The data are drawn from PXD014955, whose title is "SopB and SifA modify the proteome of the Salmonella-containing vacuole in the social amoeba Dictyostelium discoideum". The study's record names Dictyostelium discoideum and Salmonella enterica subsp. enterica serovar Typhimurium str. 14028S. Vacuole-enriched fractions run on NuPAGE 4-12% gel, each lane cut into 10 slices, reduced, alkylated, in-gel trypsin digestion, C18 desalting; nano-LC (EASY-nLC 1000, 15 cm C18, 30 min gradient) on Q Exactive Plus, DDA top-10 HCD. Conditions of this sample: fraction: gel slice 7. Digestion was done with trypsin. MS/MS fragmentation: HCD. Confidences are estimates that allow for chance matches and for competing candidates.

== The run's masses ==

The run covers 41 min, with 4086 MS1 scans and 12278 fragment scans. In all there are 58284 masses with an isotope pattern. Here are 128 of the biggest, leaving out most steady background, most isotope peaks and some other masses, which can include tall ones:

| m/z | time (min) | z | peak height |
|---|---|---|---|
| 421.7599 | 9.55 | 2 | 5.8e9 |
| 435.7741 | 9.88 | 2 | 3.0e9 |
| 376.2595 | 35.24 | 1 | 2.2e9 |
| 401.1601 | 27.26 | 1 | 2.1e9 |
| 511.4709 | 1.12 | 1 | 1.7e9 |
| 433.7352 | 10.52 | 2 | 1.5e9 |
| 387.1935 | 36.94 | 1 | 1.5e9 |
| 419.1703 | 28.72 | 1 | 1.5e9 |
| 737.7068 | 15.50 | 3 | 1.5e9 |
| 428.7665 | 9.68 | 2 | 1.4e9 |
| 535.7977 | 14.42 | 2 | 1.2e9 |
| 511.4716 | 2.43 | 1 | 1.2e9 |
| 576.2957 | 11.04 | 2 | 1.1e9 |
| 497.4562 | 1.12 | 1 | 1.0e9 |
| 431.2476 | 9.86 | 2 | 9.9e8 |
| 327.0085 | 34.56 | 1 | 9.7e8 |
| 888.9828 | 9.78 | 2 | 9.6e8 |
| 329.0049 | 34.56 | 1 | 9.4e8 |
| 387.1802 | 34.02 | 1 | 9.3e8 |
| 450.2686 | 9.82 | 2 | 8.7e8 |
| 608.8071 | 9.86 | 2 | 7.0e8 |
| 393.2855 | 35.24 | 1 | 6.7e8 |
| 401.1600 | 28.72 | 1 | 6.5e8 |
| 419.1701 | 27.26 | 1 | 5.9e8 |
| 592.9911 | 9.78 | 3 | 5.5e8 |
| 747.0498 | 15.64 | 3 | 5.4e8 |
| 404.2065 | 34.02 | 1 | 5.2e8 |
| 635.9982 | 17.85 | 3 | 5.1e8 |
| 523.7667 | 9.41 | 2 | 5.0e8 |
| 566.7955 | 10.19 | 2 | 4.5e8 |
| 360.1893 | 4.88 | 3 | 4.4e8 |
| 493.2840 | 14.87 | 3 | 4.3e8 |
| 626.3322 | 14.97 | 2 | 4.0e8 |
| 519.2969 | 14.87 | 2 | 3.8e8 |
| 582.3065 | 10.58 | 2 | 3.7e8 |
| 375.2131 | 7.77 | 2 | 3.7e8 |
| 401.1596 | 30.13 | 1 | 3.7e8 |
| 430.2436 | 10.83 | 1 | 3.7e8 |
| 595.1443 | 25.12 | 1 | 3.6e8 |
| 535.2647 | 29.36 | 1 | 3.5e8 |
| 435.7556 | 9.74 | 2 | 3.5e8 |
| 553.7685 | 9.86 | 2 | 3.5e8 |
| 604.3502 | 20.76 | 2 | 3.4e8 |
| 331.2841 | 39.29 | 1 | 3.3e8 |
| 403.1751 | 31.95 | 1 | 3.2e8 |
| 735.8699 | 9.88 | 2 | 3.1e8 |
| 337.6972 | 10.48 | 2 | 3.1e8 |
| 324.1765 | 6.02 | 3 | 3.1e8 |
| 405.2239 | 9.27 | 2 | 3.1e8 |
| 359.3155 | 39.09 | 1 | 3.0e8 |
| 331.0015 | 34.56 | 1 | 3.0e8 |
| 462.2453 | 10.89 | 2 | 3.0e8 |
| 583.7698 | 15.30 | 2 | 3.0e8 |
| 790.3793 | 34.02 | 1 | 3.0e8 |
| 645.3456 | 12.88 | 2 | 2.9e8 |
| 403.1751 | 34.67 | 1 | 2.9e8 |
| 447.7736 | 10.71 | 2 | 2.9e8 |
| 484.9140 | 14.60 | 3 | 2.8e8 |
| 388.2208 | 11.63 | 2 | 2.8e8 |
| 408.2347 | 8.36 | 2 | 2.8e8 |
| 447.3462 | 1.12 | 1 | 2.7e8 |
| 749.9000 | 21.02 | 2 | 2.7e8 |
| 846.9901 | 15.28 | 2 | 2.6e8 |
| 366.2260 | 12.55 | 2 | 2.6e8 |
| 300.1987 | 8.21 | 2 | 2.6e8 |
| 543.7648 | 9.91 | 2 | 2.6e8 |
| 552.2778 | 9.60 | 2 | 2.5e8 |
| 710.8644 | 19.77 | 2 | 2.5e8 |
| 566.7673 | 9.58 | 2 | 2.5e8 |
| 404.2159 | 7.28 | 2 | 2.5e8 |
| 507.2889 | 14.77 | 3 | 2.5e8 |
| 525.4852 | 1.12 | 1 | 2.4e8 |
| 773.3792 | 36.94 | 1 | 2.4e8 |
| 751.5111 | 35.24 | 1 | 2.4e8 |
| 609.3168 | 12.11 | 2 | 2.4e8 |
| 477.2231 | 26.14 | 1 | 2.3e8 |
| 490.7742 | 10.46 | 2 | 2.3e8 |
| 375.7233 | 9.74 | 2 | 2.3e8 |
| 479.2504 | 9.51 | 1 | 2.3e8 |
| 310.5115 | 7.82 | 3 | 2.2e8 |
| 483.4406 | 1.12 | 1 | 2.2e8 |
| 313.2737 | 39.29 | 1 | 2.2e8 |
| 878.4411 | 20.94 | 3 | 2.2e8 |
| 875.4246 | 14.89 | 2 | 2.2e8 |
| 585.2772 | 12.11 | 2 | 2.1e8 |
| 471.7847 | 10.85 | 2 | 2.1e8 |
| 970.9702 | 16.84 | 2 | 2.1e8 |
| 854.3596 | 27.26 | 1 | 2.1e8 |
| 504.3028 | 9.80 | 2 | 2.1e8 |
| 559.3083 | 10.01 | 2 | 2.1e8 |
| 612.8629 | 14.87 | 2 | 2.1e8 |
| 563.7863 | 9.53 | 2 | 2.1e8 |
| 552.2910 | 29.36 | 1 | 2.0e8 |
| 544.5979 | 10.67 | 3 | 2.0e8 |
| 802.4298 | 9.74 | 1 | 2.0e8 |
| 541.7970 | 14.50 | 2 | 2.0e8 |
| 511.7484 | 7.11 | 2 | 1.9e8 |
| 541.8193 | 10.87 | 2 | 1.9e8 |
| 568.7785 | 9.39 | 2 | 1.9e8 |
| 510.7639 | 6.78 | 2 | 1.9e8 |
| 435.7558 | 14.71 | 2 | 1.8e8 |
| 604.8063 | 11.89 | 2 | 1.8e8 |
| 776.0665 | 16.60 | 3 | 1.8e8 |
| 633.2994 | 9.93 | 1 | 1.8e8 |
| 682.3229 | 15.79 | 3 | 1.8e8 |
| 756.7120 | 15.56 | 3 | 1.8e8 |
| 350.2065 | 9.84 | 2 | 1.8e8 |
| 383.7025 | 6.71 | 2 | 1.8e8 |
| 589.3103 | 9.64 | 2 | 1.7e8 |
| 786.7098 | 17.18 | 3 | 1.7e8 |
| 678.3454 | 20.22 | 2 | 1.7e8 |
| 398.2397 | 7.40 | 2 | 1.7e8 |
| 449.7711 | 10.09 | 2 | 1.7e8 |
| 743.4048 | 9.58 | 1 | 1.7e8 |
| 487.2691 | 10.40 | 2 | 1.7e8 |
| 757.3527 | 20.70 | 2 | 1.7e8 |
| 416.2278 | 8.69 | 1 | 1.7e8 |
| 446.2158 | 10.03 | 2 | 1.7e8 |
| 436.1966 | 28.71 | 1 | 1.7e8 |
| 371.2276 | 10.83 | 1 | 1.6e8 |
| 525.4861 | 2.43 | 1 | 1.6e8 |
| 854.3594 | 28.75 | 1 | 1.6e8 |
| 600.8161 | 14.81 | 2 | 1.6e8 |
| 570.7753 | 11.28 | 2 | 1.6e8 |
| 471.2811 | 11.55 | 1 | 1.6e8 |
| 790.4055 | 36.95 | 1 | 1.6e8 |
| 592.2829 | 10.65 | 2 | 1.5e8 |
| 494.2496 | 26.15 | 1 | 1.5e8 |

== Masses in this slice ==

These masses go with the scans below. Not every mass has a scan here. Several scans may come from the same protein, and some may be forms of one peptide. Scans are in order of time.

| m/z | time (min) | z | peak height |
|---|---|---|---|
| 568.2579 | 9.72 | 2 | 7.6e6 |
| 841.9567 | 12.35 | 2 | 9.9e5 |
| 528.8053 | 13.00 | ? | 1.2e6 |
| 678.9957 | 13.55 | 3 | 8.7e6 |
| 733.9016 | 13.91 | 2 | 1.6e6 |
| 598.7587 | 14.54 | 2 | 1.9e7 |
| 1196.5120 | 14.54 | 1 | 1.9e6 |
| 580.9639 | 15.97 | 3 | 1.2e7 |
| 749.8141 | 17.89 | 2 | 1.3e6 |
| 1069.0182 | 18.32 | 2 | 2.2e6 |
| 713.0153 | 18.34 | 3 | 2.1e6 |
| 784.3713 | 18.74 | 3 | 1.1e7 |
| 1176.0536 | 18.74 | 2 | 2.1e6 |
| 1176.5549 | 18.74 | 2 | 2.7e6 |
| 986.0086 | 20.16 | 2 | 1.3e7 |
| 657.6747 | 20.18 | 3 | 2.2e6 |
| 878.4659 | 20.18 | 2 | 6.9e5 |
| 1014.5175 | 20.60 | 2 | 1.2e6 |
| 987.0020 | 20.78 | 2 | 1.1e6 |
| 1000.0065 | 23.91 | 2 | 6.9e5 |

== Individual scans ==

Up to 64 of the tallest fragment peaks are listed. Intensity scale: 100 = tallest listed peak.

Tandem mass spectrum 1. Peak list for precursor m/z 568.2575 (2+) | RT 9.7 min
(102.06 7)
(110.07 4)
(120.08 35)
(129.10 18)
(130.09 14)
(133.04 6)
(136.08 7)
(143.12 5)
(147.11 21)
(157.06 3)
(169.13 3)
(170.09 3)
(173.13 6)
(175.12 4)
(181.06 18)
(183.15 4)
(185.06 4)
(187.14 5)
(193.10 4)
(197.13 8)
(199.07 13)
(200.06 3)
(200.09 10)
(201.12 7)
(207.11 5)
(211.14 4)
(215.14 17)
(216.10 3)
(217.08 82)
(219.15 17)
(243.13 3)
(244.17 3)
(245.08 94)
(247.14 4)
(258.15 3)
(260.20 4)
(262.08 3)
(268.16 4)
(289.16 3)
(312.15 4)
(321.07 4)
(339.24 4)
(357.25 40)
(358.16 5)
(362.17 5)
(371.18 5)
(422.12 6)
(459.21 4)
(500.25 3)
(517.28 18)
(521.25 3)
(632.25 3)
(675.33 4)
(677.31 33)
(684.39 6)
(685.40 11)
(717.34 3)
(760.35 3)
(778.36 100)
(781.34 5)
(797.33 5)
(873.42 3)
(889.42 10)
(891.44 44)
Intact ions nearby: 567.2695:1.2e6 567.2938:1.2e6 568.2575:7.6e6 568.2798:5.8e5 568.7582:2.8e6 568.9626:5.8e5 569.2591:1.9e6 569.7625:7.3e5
Annotated peaks:
147.11 y1 +K
260.20 y2 +L
357.25 y3 +P
517.28 y4 +C[+57.0215]
677.31 y5 +C[+57.0215]
778.36 y6 +T
891.44 y7 +I
245.08 b2 +DE
358.16 b3 +I
459.21 b4 +T
129.10 y1-H2O
130.09 y1-NH3
339.24 y3-H2O
500.25 y4-NH3
760.35 y6-H2O
217.08 a2
183.15 int PL-CO
187.14 int IT-CO
197.13 int IT-H2O
211.14 int PL
215.14 int IT
243.13 int EI
262.08 int TC[+57.0215]
321.07 int C[+57.0215]C[+57.0215]
371.18 int C[+57.0215]PL
422.12 int TC[+57.0215]C[+57.0215]
102.06 imm E
133.04 imm C(cam)
Peptide matches:
#1 DEITC[+57.0215]C[+57.0215]PLK 0.98

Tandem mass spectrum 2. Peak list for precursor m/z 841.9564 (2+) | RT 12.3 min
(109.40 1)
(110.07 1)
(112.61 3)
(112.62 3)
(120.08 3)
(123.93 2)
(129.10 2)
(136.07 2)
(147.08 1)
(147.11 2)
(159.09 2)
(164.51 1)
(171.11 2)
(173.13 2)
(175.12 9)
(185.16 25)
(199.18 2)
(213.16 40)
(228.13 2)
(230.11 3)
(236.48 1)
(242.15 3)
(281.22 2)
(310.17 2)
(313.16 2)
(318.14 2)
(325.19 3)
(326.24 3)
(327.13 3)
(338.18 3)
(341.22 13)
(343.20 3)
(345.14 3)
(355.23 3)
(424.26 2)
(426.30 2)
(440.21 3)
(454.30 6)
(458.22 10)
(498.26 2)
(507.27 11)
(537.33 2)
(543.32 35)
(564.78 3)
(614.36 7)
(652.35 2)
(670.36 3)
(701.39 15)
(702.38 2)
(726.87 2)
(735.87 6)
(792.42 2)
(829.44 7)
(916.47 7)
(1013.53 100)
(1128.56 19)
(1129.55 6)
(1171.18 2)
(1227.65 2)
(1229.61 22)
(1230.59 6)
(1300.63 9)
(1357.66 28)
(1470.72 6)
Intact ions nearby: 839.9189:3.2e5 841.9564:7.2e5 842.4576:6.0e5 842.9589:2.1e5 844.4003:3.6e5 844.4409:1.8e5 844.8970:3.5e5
Annotated peaks:
175.12 y1 +R
543.32 y5
614.36 y6 +A
701.39 y7 +S
829.44 y8 +Q
1013.53 y10 +PS
507.27 y10++
1128.56 y11 +D
564.78 y11++
1229.61 y12 +T
1300.63 y13 +A
1357.66 y14 +G
735.87 y15++ +I
792.42 y16++ +L
213.16 b2 +VL
326.24 b3 +I
454.30 b5 +GA
498.26 y10-H2O++
726.87 y15-H2O++
537.33 b6-H2O
185.16 a2
426.30 a5
171.11 int IG
230.11 int GAT
242.15 int IGA
343.20 int IGAT
345.14 int GATD
355.23 int LIGA
Peptide matches:
#1 VLIGATDPSQSAPGTIR 0.99

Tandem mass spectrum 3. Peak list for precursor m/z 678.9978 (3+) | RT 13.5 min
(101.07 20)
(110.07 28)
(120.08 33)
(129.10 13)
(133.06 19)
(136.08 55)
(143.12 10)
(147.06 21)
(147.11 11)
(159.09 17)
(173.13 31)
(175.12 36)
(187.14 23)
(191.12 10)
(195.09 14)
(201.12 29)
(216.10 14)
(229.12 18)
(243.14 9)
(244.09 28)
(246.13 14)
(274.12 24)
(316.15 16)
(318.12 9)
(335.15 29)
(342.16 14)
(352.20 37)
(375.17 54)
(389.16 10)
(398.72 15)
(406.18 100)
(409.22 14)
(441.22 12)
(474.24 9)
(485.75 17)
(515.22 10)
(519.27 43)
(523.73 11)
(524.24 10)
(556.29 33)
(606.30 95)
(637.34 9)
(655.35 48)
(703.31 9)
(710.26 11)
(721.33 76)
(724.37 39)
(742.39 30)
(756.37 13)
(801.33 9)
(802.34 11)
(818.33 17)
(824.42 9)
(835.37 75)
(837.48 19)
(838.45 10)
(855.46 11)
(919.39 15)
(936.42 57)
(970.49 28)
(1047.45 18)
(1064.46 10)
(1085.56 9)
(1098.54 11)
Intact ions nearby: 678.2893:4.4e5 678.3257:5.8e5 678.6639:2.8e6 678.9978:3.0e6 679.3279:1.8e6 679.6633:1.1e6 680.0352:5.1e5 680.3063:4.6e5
Annotated peaks:
175.12 y1 +R
335.15 y2 +C[+57.0215]
406.18 y3 +A
519.27 y4 +I
606.30 y5 +S
721.33 y6 +D
835.37 y7 +N
936.42 y8 +T
352.20 b3 +TIH
409.22 b4 +G
556.29 b5 +F
655.35 b6 +V
742.39 b7 +S
855.46 b8 +L
970.49 b9 +D
485.75 b9++
318.12 y2-NH3
389.16 y3-NH3
703.31 y6-H2O
818.33 y7-NH3
919.39 y8-NH3
1047.45 y9-NH3
523.73 y9-H2O++
637.34 b6-H2O
724.37 b7-H2O
187.14 a2
173.13 int SL-CO
195.09 int HG
201.12 int SL
216.10 int TN
229.12 int LD
244.09 int DQ
316.15 int SLD
342.16 int HGF
441.22 int HGFV
101.07 imm Q
110.07 imm H
120.08 imm F
Peptide matches:
#1 TIHGFVSLDQTNDSIAC[+57.0215]R with an M+1 precursor 0.99

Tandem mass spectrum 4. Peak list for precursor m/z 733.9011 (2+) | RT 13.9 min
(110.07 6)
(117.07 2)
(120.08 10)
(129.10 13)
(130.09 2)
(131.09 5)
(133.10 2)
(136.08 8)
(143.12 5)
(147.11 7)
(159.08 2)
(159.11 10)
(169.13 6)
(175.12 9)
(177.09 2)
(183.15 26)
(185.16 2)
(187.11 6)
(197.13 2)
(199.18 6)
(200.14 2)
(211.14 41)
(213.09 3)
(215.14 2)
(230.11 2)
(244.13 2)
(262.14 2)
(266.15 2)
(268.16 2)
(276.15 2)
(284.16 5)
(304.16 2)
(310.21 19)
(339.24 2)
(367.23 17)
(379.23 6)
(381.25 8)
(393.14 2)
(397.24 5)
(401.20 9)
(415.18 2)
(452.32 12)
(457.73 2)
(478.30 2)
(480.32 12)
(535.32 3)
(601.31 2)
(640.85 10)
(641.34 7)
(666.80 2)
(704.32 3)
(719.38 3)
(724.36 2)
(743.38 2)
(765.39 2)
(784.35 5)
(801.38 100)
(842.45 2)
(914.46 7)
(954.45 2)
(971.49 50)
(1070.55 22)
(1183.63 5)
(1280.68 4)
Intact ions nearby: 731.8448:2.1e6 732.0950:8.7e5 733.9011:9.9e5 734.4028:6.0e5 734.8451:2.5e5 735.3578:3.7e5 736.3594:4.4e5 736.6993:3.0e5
Annotated peaks:
175.12 y1 +R
304.16 y2 +E
704.32 y6
801.38 y7 +P
401.20 y7++
914.46 y8 +L
457.73 y8++
971.49 y9 +G
1070.55 y10 +V
1183.63 y11 +L
1280.68 y12 +P
640.85 y12++
187.11 b2 +SV
284.16 b3 +P
397.24 b4 +L
784.35 y7-NH3
954.45 y9-NH3
266.15 b3-H2O
379.23 b4-H2O
478.30 b5-H2O
535.32 b6-H2O
159.11 a2
169.13 int VP-CO
183.15 int PL-CO
197.13 int VP
211.14 int PL
268.16 int GLP
310.21 int VPL
367.23 int PLVG
480.32 int PLVGL
Peptide matches:
#1 SVPLVGLPGTNQER 0.99

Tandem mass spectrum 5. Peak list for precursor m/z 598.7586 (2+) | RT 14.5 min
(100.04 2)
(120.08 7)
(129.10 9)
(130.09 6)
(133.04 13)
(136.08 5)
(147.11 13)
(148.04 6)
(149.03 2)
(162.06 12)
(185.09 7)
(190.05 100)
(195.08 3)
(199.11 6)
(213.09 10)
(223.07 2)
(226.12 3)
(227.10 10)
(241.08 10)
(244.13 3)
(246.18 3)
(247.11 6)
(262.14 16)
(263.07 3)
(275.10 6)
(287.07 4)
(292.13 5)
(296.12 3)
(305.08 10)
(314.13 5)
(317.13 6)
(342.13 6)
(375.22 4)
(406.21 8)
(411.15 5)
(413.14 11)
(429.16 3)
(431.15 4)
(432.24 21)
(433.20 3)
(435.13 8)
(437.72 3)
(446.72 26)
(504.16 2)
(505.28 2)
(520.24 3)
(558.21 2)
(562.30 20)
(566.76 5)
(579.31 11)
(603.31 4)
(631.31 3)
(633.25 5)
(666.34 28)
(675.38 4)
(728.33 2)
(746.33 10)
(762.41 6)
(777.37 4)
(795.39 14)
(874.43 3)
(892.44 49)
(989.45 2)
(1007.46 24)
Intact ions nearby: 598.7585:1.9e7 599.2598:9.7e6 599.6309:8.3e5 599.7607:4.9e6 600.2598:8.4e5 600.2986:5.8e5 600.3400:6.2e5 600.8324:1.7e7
Annotated peaks:
147.11 y1 +K
262.14 y2 +D
375.22 y3 +L
432.24 y4 +G
579.31 y5 +F
666.34 y6 +S
795.39 y7 +E
892.44 y8 +P
446.72 y8++
1007.46 y9 +D
190.05 b1 +[+42.0106]-M[+15.9949]
305.08 b2 +D
129.10 y1-H2O
130.09 y1-NH3
244.13 y2-H2O
777.37 y7-H2O
874.43 y8-H2O
437.72 y8-H2O++
989.45 y9-H2O
241.08 b2-CH4SO
287.07 b2-H2O
162.06 a1
566.76 p-CH4SO++
185.09 int DP-CO
199.11 int PE-CO
213.09 int DP
227.10 int PE
292.13 int SFG
296.12 int PES-H2O
314.13 int PES
342.13 int DPE
429.16 int DPES
631.31 int PESFGL
120.08 imm F
Peptide matches:
#1 [+42.0106]-M[+15.9949]DPESFGLDK 0.99

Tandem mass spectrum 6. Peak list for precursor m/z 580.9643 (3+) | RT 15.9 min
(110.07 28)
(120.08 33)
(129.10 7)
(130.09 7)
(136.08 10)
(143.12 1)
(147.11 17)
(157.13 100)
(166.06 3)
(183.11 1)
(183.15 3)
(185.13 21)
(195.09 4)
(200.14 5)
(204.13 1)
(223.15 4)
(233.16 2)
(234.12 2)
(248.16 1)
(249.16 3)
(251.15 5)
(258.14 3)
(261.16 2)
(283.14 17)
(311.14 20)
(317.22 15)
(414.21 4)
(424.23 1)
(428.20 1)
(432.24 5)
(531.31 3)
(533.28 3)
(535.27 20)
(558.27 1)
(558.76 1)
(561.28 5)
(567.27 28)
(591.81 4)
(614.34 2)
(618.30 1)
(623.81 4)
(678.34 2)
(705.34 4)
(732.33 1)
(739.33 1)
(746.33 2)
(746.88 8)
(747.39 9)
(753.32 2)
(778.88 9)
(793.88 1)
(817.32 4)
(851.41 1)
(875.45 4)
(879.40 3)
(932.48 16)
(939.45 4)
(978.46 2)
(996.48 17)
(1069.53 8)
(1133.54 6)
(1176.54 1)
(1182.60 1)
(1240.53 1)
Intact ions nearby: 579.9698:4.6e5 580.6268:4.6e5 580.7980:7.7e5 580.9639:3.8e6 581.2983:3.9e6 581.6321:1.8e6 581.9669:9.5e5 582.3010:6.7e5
Annotated peaks:
147.11 y1 +K
317.22 y3 +GI
432.24 y4 +D
531.31 y5 +V
678.34 y6 +M[+15.9949]
939.45 y9 +GGF
996.48 y10 +G
1133.54 y11 +H
567.27 y11++
623.81 y12++ +I
705.34 y13++ +Y
778.88 y14++ +F
185.13 b2 +AI
129.10 y1-H2O
130.09 y1-NH3
932.48 y10-CH4SO
1069.53 y11-CH4SO
535.27 y11-CH4SO++
558.27 y11-H2O++
558.76 y11-NH3++
591.81 y12-CH4SO++
746.88 y14-CH4SO++
732.33 b14-H2O++
157.13 a2
195.09 int HG
223.15 int IH-CO
233.16 int IF-CO
251.15 int IH
261.16 int IF
283.14 int FY-CO
311.14 int FY
414.21 int YIH
561.28 int FYIH
110.07 imm H
120.08 imm F
136.08 imm Y
Peptide matches:
#1 AIFYIHGGGFM[+15.9949]VDGIK 0.99

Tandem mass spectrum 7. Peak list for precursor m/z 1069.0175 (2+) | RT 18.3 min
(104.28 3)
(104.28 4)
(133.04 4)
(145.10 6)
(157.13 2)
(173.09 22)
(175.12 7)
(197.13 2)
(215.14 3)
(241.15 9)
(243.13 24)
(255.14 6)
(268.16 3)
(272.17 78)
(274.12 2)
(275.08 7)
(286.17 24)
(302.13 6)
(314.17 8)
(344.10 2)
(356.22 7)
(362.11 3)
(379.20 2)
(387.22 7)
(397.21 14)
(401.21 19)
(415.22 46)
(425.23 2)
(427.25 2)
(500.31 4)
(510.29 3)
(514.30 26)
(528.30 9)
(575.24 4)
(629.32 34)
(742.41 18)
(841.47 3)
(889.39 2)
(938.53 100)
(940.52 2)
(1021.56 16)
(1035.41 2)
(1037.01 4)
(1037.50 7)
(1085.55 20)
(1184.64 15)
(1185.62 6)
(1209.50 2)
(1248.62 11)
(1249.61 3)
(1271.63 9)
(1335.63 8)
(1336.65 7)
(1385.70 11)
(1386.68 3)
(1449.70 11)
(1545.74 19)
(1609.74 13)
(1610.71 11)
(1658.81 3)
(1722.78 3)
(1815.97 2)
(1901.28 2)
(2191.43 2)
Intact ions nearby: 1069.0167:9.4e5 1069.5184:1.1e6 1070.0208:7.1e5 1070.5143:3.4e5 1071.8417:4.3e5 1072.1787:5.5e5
Annotated peaks:
175.12 y1 +R
272.17 y2 +P
401.21 y3 +E
514.30 y4 +I
629.32 y5 +D
742.41 y6 +L
841.47 y7 +V
938.53 y8 +P
1085.55 y9 +M[+15.9949]
1248.62 y10 +Y
1449.70 y12 +NS
1609.74 y13 +C[+57.0215]
173.09 b2 +TA
286.17 b3 +I
415.22 b4 +E
528.30 b5 +I
255.14 y2-NH3
1021.56 y9-CH4SO
1385.70 y12-CH4SO
1658.81 y14-CH4SO
268.16 b3-H2O
397.21 b4-H2O
510.29 b5-H2O
145.10 a2
387.22 a4
500.31 a5
1037.01 p-CH4SO++
197.13 int PV
215.14 int IE-CO
243.13 int IE
274.12 int IC[+57.0215]
275.08 int C[+57.0215]N
314.17 int AIE
356.22 int IEI
362.11 int C[+57.0215]NS
425.23 int PVLD
427.25 int AIEI
133.04 imm C(cam)
Peptide matches:
#1 TAIEIC[+57.0215]NSYM[+15.9949]PVLDIEPR 0.99

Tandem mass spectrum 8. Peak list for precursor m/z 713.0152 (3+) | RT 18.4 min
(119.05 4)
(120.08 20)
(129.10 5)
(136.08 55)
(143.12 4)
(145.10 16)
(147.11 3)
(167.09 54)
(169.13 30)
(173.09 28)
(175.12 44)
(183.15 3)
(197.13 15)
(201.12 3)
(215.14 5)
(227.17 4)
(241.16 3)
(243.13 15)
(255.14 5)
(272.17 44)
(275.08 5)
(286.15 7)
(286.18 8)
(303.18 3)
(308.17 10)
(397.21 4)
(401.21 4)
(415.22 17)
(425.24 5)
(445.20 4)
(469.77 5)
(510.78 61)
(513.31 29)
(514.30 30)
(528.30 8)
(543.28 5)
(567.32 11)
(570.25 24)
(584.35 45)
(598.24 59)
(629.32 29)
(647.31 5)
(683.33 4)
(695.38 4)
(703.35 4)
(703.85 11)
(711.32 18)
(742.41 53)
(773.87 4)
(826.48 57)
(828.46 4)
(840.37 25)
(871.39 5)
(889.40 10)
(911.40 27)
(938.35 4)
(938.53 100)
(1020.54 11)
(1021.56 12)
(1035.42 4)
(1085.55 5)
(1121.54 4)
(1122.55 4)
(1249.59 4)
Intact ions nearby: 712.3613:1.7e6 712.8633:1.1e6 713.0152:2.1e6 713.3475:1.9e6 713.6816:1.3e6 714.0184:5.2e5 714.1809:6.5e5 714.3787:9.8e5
Same neutral mass as scan 7, in a different charge state and at about the same time. Recurring here: that scan's y1, y2, y3, y4, y5, y6, y8 and y9.
Annotated peaks:
175.12 y1 +R
272.17 y2 +P
401.21 y3 +E
514.30 y4 +I
629.32 y5 +D
742.41 y6 +L
938.53 y8 +PV
469.77 y8++
1085.55 y9 +M[+15.9949]
543.28 y9++
173.09 b2 +TA
286.18 b3 +I
415.22 b4 +E
528.30 b5 +I
889.40 b8 +C[+57.0215]NS
255.14 y2-NH3
1021.56 y9-CH4SO
397.21 b4-H2O
871.39 b8-H2O
145.10 a2
169.13 int PV-CO
197.13 int PV
215.14 int IE-CO
243.13 int IE
275.08 int C[+57.0215]N
425.24 int PVLD
136.08 imm Y
Peptide matches:
#1 TAIEIC[+57.0215]NSYM[+15.9949]PVLDIEPR 0.99

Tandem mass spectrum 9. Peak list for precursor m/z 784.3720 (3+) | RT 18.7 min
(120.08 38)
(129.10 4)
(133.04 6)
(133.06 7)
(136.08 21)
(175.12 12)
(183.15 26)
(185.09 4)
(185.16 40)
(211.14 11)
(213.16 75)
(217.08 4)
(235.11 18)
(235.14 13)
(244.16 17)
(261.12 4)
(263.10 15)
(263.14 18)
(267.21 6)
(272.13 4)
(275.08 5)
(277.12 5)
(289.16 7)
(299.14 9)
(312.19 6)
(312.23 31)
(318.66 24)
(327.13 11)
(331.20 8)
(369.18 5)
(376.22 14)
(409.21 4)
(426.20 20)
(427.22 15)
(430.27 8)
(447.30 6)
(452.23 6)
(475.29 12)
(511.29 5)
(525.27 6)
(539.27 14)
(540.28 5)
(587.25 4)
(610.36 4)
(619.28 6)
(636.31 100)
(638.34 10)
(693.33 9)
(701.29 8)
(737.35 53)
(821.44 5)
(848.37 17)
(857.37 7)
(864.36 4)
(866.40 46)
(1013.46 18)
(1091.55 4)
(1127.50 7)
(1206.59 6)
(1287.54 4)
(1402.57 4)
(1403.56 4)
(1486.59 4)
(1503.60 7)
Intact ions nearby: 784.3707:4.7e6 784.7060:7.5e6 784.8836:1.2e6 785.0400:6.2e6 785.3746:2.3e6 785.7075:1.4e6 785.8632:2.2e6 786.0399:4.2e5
Annotated peaks:
175.12 y1 +R
289.16 y2 +N
452.23 y3 +Y
636.31 y5 +PS
318.66 y5++
737.35 y6 +T
369.18 y6++
866.40 y7 +E
1013.46 y8 +F
1127.50 y9 +N
1287.54 y10 +C[+57.0215]
1402.57 y11 +D
1503.60 y12 +T
857.37 y14++ +PI
213.16 b2 +VL
312.23 b3 +V
475.29 b4 +Y
638.34 b5 +Y
272.13 y2-NH3
619.28 y5-NH3
1486.59 y12-NH3
848.37 y14-H2O++
1206.59 b10-H2O
185.16 a2
447.30 a4
183.15 int PI-CO
185.09 int PS
211.14 int PI
217.08 int TD
235.14 int VY-CO
261.12 int YP
263.14 int VY
275.08 int C[+57.0215]N
277.12 int FE
299.14 int YY-CO
312.19 int PIT
327.13 int YY
376.22 int LVY
426.20 int VYY
427.22 int PITD
587.25 int PITDC[+57.0215]
701.29 int PITDC[+57.0215]N
120.08 imm F
133.04 imm C(cam)
136.08 imm Y
Peptide matches:
#1 VLVYYPITDC[+57.0215]NFETPSYNR 0.99

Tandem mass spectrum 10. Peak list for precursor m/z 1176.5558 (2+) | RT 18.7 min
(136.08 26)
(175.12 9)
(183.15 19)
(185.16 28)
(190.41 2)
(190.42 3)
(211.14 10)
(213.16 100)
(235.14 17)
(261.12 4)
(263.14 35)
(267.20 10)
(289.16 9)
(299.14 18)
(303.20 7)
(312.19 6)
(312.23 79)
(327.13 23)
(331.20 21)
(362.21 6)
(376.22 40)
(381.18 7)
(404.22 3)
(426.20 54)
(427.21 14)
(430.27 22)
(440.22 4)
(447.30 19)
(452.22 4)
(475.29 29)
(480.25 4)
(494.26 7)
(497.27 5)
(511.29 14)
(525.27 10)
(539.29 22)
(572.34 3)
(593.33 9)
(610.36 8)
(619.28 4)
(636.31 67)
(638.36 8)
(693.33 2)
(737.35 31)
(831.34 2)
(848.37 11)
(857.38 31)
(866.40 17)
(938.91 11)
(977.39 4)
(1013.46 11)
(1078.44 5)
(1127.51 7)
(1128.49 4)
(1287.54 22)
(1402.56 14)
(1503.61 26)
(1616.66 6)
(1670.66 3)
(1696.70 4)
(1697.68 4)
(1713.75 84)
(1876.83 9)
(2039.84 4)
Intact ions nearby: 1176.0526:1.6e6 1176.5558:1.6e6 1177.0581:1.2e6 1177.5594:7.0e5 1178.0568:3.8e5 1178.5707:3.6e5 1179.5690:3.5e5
Annotated peaks:
175.12 y1 +R
289.16 y2 +N
452.22 y3 +Y
636.31 y5 +PS
737.35 y6 +T
866.40 y7 +E
1013.46 y8 +F
1127.51 y9 +N
1287.54 y10 +C[+57.0215]
1402.56 y11 +D
1503.61 y12 +T
1713.75 y14 +PI
857.38 y14++
938.91 y15++ +Y
213.16 b2 +VL
312.23 b3 +V
475.29 b4 +Y
619.28 y5-NH3
848.37 y14-H2O++
185.16 a2
447.30 a4
183.15 int PI-CO
211.14 int PI
235.14 int VY-CO
261.12 int YP
263.14 int VY
299.14 int YY-CO
312.19 int PIT
327.13 int YY
376.22 int LVY
426.20 int VYY
539.29 int LVYY
136.08 imm Y
Peptide matches:
#1 VLVYYPITDC[+57.0215]NFETPSYNR with an M+1 precursor 0.99

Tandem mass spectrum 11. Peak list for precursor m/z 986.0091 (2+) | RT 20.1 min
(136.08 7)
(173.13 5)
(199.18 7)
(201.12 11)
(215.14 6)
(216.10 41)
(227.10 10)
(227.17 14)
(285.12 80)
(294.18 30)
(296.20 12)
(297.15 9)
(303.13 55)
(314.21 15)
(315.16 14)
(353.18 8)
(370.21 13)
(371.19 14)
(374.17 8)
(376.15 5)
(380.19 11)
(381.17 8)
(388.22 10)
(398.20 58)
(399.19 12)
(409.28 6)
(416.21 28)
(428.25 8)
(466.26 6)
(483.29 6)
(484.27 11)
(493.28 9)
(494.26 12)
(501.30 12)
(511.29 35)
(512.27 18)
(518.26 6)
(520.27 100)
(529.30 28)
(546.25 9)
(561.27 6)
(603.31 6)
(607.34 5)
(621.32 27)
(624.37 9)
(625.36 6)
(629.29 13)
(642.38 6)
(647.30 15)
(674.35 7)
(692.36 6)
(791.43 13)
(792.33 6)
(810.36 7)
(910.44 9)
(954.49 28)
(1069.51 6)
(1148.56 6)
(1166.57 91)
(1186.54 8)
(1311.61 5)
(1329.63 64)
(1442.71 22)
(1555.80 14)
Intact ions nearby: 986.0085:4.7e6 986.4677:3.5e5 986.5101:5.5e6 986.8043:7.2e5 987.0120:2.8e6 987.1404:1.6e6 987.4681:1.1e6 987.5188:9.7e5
Annotated peaks:
294.18 y2 +FK
520.27 y4 +PE
621.32 y5 +T
791.43 y7 +GL
954.49 y8 +Y
1069.51 y9 +D
1166.57 y10 +P
1329.63 y11 +Y
1442.71 y12 +I
1555.80 y13 +L
216.10 b2 +TN
303.13 b3 +S
416.21 b4 +I
529.30 b5 +L
642.38 b6 +I
603.31 y5-H2O
1148.56 y10-H2O
1311.61 y11-H2O
285.12 b3-H2O
398.20 b4-H2O
399.19 b4-NH3
511.29 b5-H2O
512.27 b5-NH3
624.37 b6-H2O
388.22 a4
501.30 a5
173.13 int SI-CO
199.18 int IL-CO
201.12 int SI
215.14 int LT
227.10 int PE
227.17 int IL
296.20 int SIL-H2O
297.15 int NSI-H2O
314.21 int SIL
315.16 int NSI
374.17 int PEF
376.15 int YPD
428.25 int NSIL
546.25 int PDYGL
647.30 int PDYGLT
136.08 imm Y
Peptide matches:
#1 TNSILIYPDYGLTPEFK 0.99

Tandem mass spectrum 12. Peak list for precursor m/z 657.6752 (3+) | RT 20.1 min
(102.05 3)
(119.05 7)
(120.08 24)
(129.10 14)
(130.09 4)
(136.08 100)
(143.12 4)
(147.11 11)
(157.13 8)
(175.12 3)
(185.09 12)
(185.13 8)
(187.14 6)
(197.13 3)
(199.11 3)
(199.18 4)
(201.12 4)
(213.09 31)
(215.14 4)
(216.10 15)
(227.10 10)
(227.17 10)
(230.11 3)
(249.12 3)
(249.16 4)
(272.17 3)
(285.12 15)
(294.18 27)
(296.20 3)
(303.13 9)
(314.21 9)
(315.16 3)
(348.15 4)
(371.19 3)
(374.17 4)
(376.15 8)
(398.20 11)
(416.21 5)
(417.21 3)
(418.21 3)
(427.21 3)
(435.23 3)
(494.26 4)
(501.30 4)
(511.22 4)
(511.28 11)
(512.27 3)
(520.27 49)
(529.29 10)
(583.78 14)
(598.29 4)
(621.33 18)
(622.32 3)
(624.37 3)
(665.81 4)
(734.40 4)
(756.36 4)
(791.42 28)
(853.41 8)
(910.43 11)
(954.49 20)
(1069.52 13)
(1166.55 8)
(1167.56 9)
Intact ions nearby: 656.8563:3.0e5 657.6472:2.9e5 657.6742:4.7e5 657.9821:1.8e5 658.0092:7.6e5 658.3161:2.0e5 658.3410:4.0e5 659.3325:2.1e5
Same neutral mass as scan 11, in a different charge state and at about the same time. Recurring here: that scan's b4, b5, y2, y4, y5, y7, y8 and y9.
Annotated peaks:
147.11 y1 +K
294.18 y2 +F
520.27 y4 +PE
621.33 y5 +T
734.40 y6 +L
791.42 y7 +G
954.49 y8 +Y
1069.52 y9 +D
583.78 y10++ +P
216.10 b2 +TN
303.13 b3 +S
416.21 b4 +I
529.29 b5 +L
129.10 y1-H2O
130.09 y1-NH3
285.12 b3-H2O
398.20 b4-H2O
511.28 b5-H2O
512.27 b5-NH3
624.37 b6-H2O
501.30 a5
185.09 int PD-CO
187.14 int LT-CO
197.13 int LT-H2O
199.11 int TP
199.18 int IL-CO
201.12 int SI
213.09 int PD
215.14 int LT
227.10 int PE
227.17 int IL
296.20 int SIL-H2O
314.21 int SIL
315.16 int NSI
374.17 int PEF
376.15 int YPD
102.05 imm E
120.08 imm F
136.08 imm Y
Peptide matches:
#1 TNSILIYPDYGLTPEFK 0.99

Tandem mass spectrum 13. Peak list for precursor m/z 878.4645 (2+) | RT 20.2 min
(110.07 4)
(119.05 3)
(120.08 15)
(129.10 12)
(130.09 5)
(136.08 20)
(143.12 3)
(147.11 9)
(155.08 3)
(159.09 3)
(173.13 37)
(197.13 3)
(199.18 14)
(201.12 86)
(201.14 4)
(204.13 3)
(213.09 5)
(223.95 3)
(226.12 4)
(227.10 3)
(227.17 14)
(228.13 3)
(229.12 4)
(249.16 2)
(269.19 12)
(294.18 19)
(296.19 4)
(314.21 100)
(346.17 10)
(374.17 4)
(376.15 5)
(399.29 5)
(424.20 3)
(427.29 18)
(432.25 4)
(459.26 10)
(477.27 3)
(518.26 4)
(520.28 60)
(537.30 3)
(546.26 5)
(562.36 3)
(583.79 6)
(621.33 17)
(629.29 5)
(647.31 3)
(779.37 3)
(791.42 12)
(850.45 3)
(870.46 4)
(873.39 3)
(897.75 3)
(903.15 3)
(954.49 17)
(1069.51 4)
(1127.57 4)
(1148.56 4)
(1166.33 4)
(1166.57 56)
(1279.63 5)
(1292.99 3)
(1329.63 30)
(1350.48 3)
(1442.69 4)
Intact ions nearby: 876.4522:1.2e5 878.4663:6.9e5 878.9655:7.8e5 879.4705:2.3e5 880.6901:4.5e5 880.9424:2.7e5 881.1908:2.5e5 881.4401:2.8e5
Against scan 11, the neutral mass is about 215.09 Da lighter. The two peak together, so the shorter may have broken off the longer in the ion source. Recurring here: scan 11's y4, y5, y7, y8, y9, y10, y11 and y12. Shifted by that mass: scan 11's b4 to 201.12 (b2 here), b5 to 314.21 (b3 here), b6 to 427.29 (b4 here).
Annotated peaks:
147.11 y1 +K
294.18 y2 +F
520.28 y4 +PE
621.33 y5 +T
791.42 y7 +GL
954.49 y8 +Y
1069.51 y9 +D
1166.57 y10 +P
583.79 y10++
1329.63 y11 +Y
1442.69 y12 +I
201.12 b2 +SI
314.21 b3 +L
427.29 b4 +I
129.10 y1-H2O
130.09 y1-NH3
1148.56 y10-H2O
296.19 b3-H2O
173.13 a2
399.29 a4
199.18 int IL-CO
213.09 int PD
227.10 int PE
227.17 int IL
374.17 int PEF
376.15 int YPD
546.26 int PDYGL
120.08 imm F
136.08 imm Y
Peptide matches:
#1 SILIYPDYGLTPEFK 0.99

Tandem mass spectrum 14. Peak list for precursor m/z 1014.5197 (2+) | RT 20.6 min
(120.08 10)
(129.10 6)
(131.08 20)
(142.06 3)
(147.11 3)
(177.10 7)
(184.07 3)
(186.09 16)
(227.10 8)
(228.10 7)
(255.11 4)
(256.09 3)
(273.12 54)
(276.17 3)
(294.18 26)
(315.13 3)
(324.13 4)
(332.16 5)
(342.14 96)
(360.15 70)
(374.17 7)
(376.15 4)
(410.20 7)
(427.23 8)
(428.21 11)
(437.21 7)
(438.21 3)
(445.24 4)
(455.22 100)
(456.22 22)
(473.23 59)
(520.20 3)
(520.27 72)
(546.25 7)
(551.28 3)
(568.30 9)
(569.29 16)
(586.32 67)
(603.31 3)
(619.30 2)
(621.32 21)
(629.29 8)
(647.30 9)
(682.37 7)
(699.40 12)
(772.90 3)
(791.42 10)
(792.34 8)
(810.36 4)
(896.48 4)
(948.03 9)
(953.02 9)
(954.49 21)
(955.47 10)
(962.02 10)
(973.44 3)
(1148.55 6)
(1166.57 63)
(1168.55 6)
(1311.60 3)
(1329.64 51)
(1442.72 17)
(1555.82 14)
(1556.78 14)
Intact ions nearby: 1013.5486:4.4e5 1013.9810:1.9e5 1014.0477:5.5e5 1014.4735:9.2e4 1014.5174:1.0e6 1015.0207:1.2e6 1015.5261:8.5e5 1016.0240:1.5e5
Compared with scan 12, the neutral mass is about 57.02 Da heavier. The peaks in common include scan 12's y1, y2, y4, y5, y7 and y8. Moved by the same mass: that scan's b2 to 273.12, b3 to 360.15, b4 to 473.23, b5 to 586.32.
Annotated peaks:
147.11 y1 +K
294.18 y2 +F
520.27 y4 +PE
621.32 y5 +T
791.42 y7 +GL
954.49 y8 +Y
1166.57 y10 +PD
1329.64 y11 +Y
1442.72 y12 +I
273.12 b2 +[+57.0215]-TN
360.15 b3 +S
473.23 b4 +I
586.32 b5 +L
699.40 b6 +I
129.10 y1-H2O
276.17 y2-H2O
603.31 y5-H2O
1148.55 y10-H2O
255.11 b2-H2O
256.09 b2-NH3
342.14 b3-H2O
455.22 b4-H2O
568.30 b5-H2O
569.29 b5-NH3
682.37 b6-NH3
131.08 a1
332.16 a3
445.24 a4
227.10 int PE
374.17 int PEF
376.15 int YPD
546.25 int PDYGL
647.30 int PDYGLT
120.08 imm F
Peptide matches:
#1 [+57.0215]-TNSILIYPDYGLTPEFK 0.70
#2 another sequence or form 0.30

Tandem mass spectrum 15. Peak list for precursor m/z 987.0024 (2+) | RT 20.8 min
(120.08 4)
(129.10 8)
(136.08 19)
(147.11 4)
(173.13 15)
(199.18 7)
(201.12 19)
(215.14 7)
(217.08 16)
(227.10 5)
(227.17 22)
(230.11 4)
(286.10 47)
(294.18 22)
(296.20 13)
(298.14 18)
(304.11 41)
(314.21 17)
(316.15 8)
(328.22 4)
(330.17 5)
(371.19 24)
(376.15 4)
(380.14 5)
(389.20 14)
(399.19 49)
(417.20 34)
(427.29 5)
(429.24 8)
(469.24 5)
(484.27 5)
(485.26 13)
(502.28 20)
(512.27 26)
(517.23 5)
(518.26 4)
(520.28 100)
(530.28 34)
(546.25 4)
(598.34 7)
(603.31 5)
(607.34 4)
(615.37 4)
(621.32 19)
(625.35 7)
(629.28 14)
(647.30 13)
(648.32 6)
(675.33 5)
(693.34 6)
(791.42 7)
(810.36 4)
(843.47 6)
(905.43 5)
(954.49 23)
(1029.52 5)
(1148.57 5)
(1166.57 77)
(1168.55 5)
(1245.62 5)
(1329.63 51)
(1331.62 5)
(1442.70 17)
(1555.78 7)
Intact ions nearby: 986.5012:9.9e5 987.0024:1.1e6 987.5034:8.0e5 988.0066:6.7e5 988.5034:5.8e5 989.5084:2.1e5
Annotated peaks:
147.11 y1 +K
294.18 y2 +F
520.28 y4 +PE
621.32 y5 +T
791.42 y7 +GL
954.49 y8 +Y
1166.57 y10 +PD
1329.63 y11 +Y
1555.78 y13 +LI
217.08 b2 +TN[+0.9840]
304.11 b3 +S
417.20 b4 +I
530.28 b5 +L
129.10 y1-H2O
603.31 y5-H2O
469.24 y8-NH3++
1148.57 y10-H2O
286.10 b3-H2O
399.19 b4-H2O
512.27 b5-H2O
625.35 b6-H2O
389.20 a4
173.13 int SI-CO
199.18 int IL-CO
201.12 int SI
215.14 int LT
227.10 int PE
227.17 int IL
296.20 int SIL-H2O
298.14 int N[+0.9840]SI-H2O
314.21 int SIL
316.15 int N[+0.9840]SI
376.15 int YPD
427.29 int SILI
429.24 int N[+0.9840]SIL
546.25 int PDYGL
647.30 int PDYGLT
120.08 imm F
136.08 imm Y
Peptide matches:
#1 TN[+0.9840]SILIYPDYGLTPEFK with an M+1 precursor 0.90

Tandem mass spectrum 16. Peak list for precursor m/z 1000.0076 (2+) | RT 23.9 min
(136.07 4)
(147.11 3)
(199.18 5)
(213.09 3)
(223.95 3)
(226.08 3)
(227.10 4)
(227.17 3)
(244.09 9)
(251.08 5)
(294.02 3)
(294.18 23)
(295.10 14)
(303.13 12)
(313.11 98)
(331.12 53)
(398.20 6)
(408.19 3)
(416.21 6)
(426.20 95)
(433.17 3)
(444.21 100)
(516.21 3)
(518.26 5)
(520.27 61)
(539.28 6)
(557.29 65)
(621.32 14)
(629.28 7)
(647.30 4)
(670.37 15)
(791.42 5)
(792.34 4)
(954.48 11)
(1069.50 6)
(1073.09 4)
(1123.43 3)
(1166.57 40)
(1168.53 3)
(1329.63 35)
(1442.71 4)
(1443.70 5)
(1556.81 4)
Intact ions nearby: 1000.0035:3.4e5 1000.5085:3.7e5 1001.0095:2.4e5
Compared with scan 12, this peptide measures about 28.00 Da heavier. The peaks in common include that scan's y1, y2, y4, y5, y7, y8 and y9. Moved by the same mass: scan 12's b2 to 244.09, b3 to 331.12, b4 to 444.21, b5 to 557.29.
Annotated peaks:
147.11 y1 +K
294.18 y2 +F
520.27 y4 +PE
621.32 y5 +T
791.42 y7 +GL
954.48 y8 +Y
1069.50 y9 +D
1166.57 y10 +P
1329.63 y11 +Y
1442.71 y12 +I
244.09 b2 +[+27.9949]-TN
331.12 b3 +S
444.21 b4 +I
557.29 b5 +L
670.37 b6 +I
226.08 b2-H2O
313.11 b3-H2O
426.20 b4-H2O
539.28 b5-H2O
303.13 a3
416.21 a4
199.18 int IL-CO
213.09 int PD
227.10 int PE
227.17 int IL
647.30 int PDYGLT
136.07 imm Y
Peptide matches:
#1 [+27.9949]-TNSILIYPDYGLTPEFK 0.90

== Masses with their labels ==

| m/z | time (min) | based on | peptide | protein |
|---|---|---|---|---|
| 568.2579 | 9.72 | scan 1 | DEITC[+57.0215]C[+57.0215]PLK | cinB |
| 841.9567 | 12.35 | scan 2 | VLIGATDPSQSAPGTIR | ndkM |
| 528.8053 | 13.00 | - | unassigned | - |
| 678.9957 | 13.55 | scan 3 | TIHGFVSLDQTNDSIAC[+57.0215]R with an M+1 precursor | cinB |
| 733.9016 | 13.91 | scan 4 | SVPLVGLPGTNQER | ndkM |
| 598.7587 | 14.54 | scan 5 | [+42.0106]-M[+15.9949]DPESFGLDK | cinB |
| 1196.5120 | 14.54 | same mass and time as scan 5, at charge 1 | [+42.0106]-M[+15.9949]DPESFGLDK | cinB |
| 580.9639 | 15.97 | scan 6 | AIFYIHGGGFM[+15.9949]VDGIK | cinB |
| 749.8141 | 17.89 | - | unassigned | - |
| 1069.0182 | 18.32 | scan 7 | TAIEIC[+57.0215]NSYM[+15.9949]PVLDIEPR | cinB |
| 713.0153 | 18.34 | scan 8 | TAIEIC[+57.0215]NSYM[+15.9949]PVLDIEPR | cinB |
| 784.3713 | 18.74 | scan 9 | VLVYYPITDC[+57.0215]NFETPSYNR | cinB |
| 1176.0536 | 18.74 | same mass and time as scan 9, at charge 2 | VLVYYPITDC[+57.0215]NFETPSYNR | cinB |
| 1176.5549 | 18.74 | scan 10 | VLVYYPITDC[+57.0215]NFETPSYNR with an M+1 precursor | cinB |
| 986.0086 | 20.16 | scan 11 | TNSILIYPDYGLTPEFK | cinB |
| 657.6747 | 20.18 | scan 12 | TNSILIYPDYGLTPEFK | cinB |
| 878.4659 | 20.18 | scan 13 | SILIYPDYGLTPEFK | cinB |
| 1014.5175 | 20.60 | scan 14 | [+57.0215]-TNSILIYPDYGLTPEFK (uncertain) | cinB, if the peptide is right |
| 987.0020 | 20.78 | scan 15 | TN[+0.9840]SILIYPDYGLTPEFK with an M+1 precursor | cinB |
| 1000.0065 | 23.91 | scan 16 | [+27.9949]-TNSILIYPDYGLTPEFK | cinB |

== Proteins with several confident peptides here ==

- Scans 1, 3, 5, 6, 7, 8, 9, 10, 11, 12, 13, 15 and 16: 8 peptides of Vegetative-specific protein H5 (cinB, P14326). These scans cover residues 1-28, 83-98, 108-124, 188-206, 233-241 and 289-306 of its 337 residues. Scan 14 may belong here too.
- Scans 2 and 4: 2 peptides of Nucleoside diphosphate kinase, mitochondrial (ndkM, P34093). These scans cover residues 61-74 and 157-173 of its 220 residues.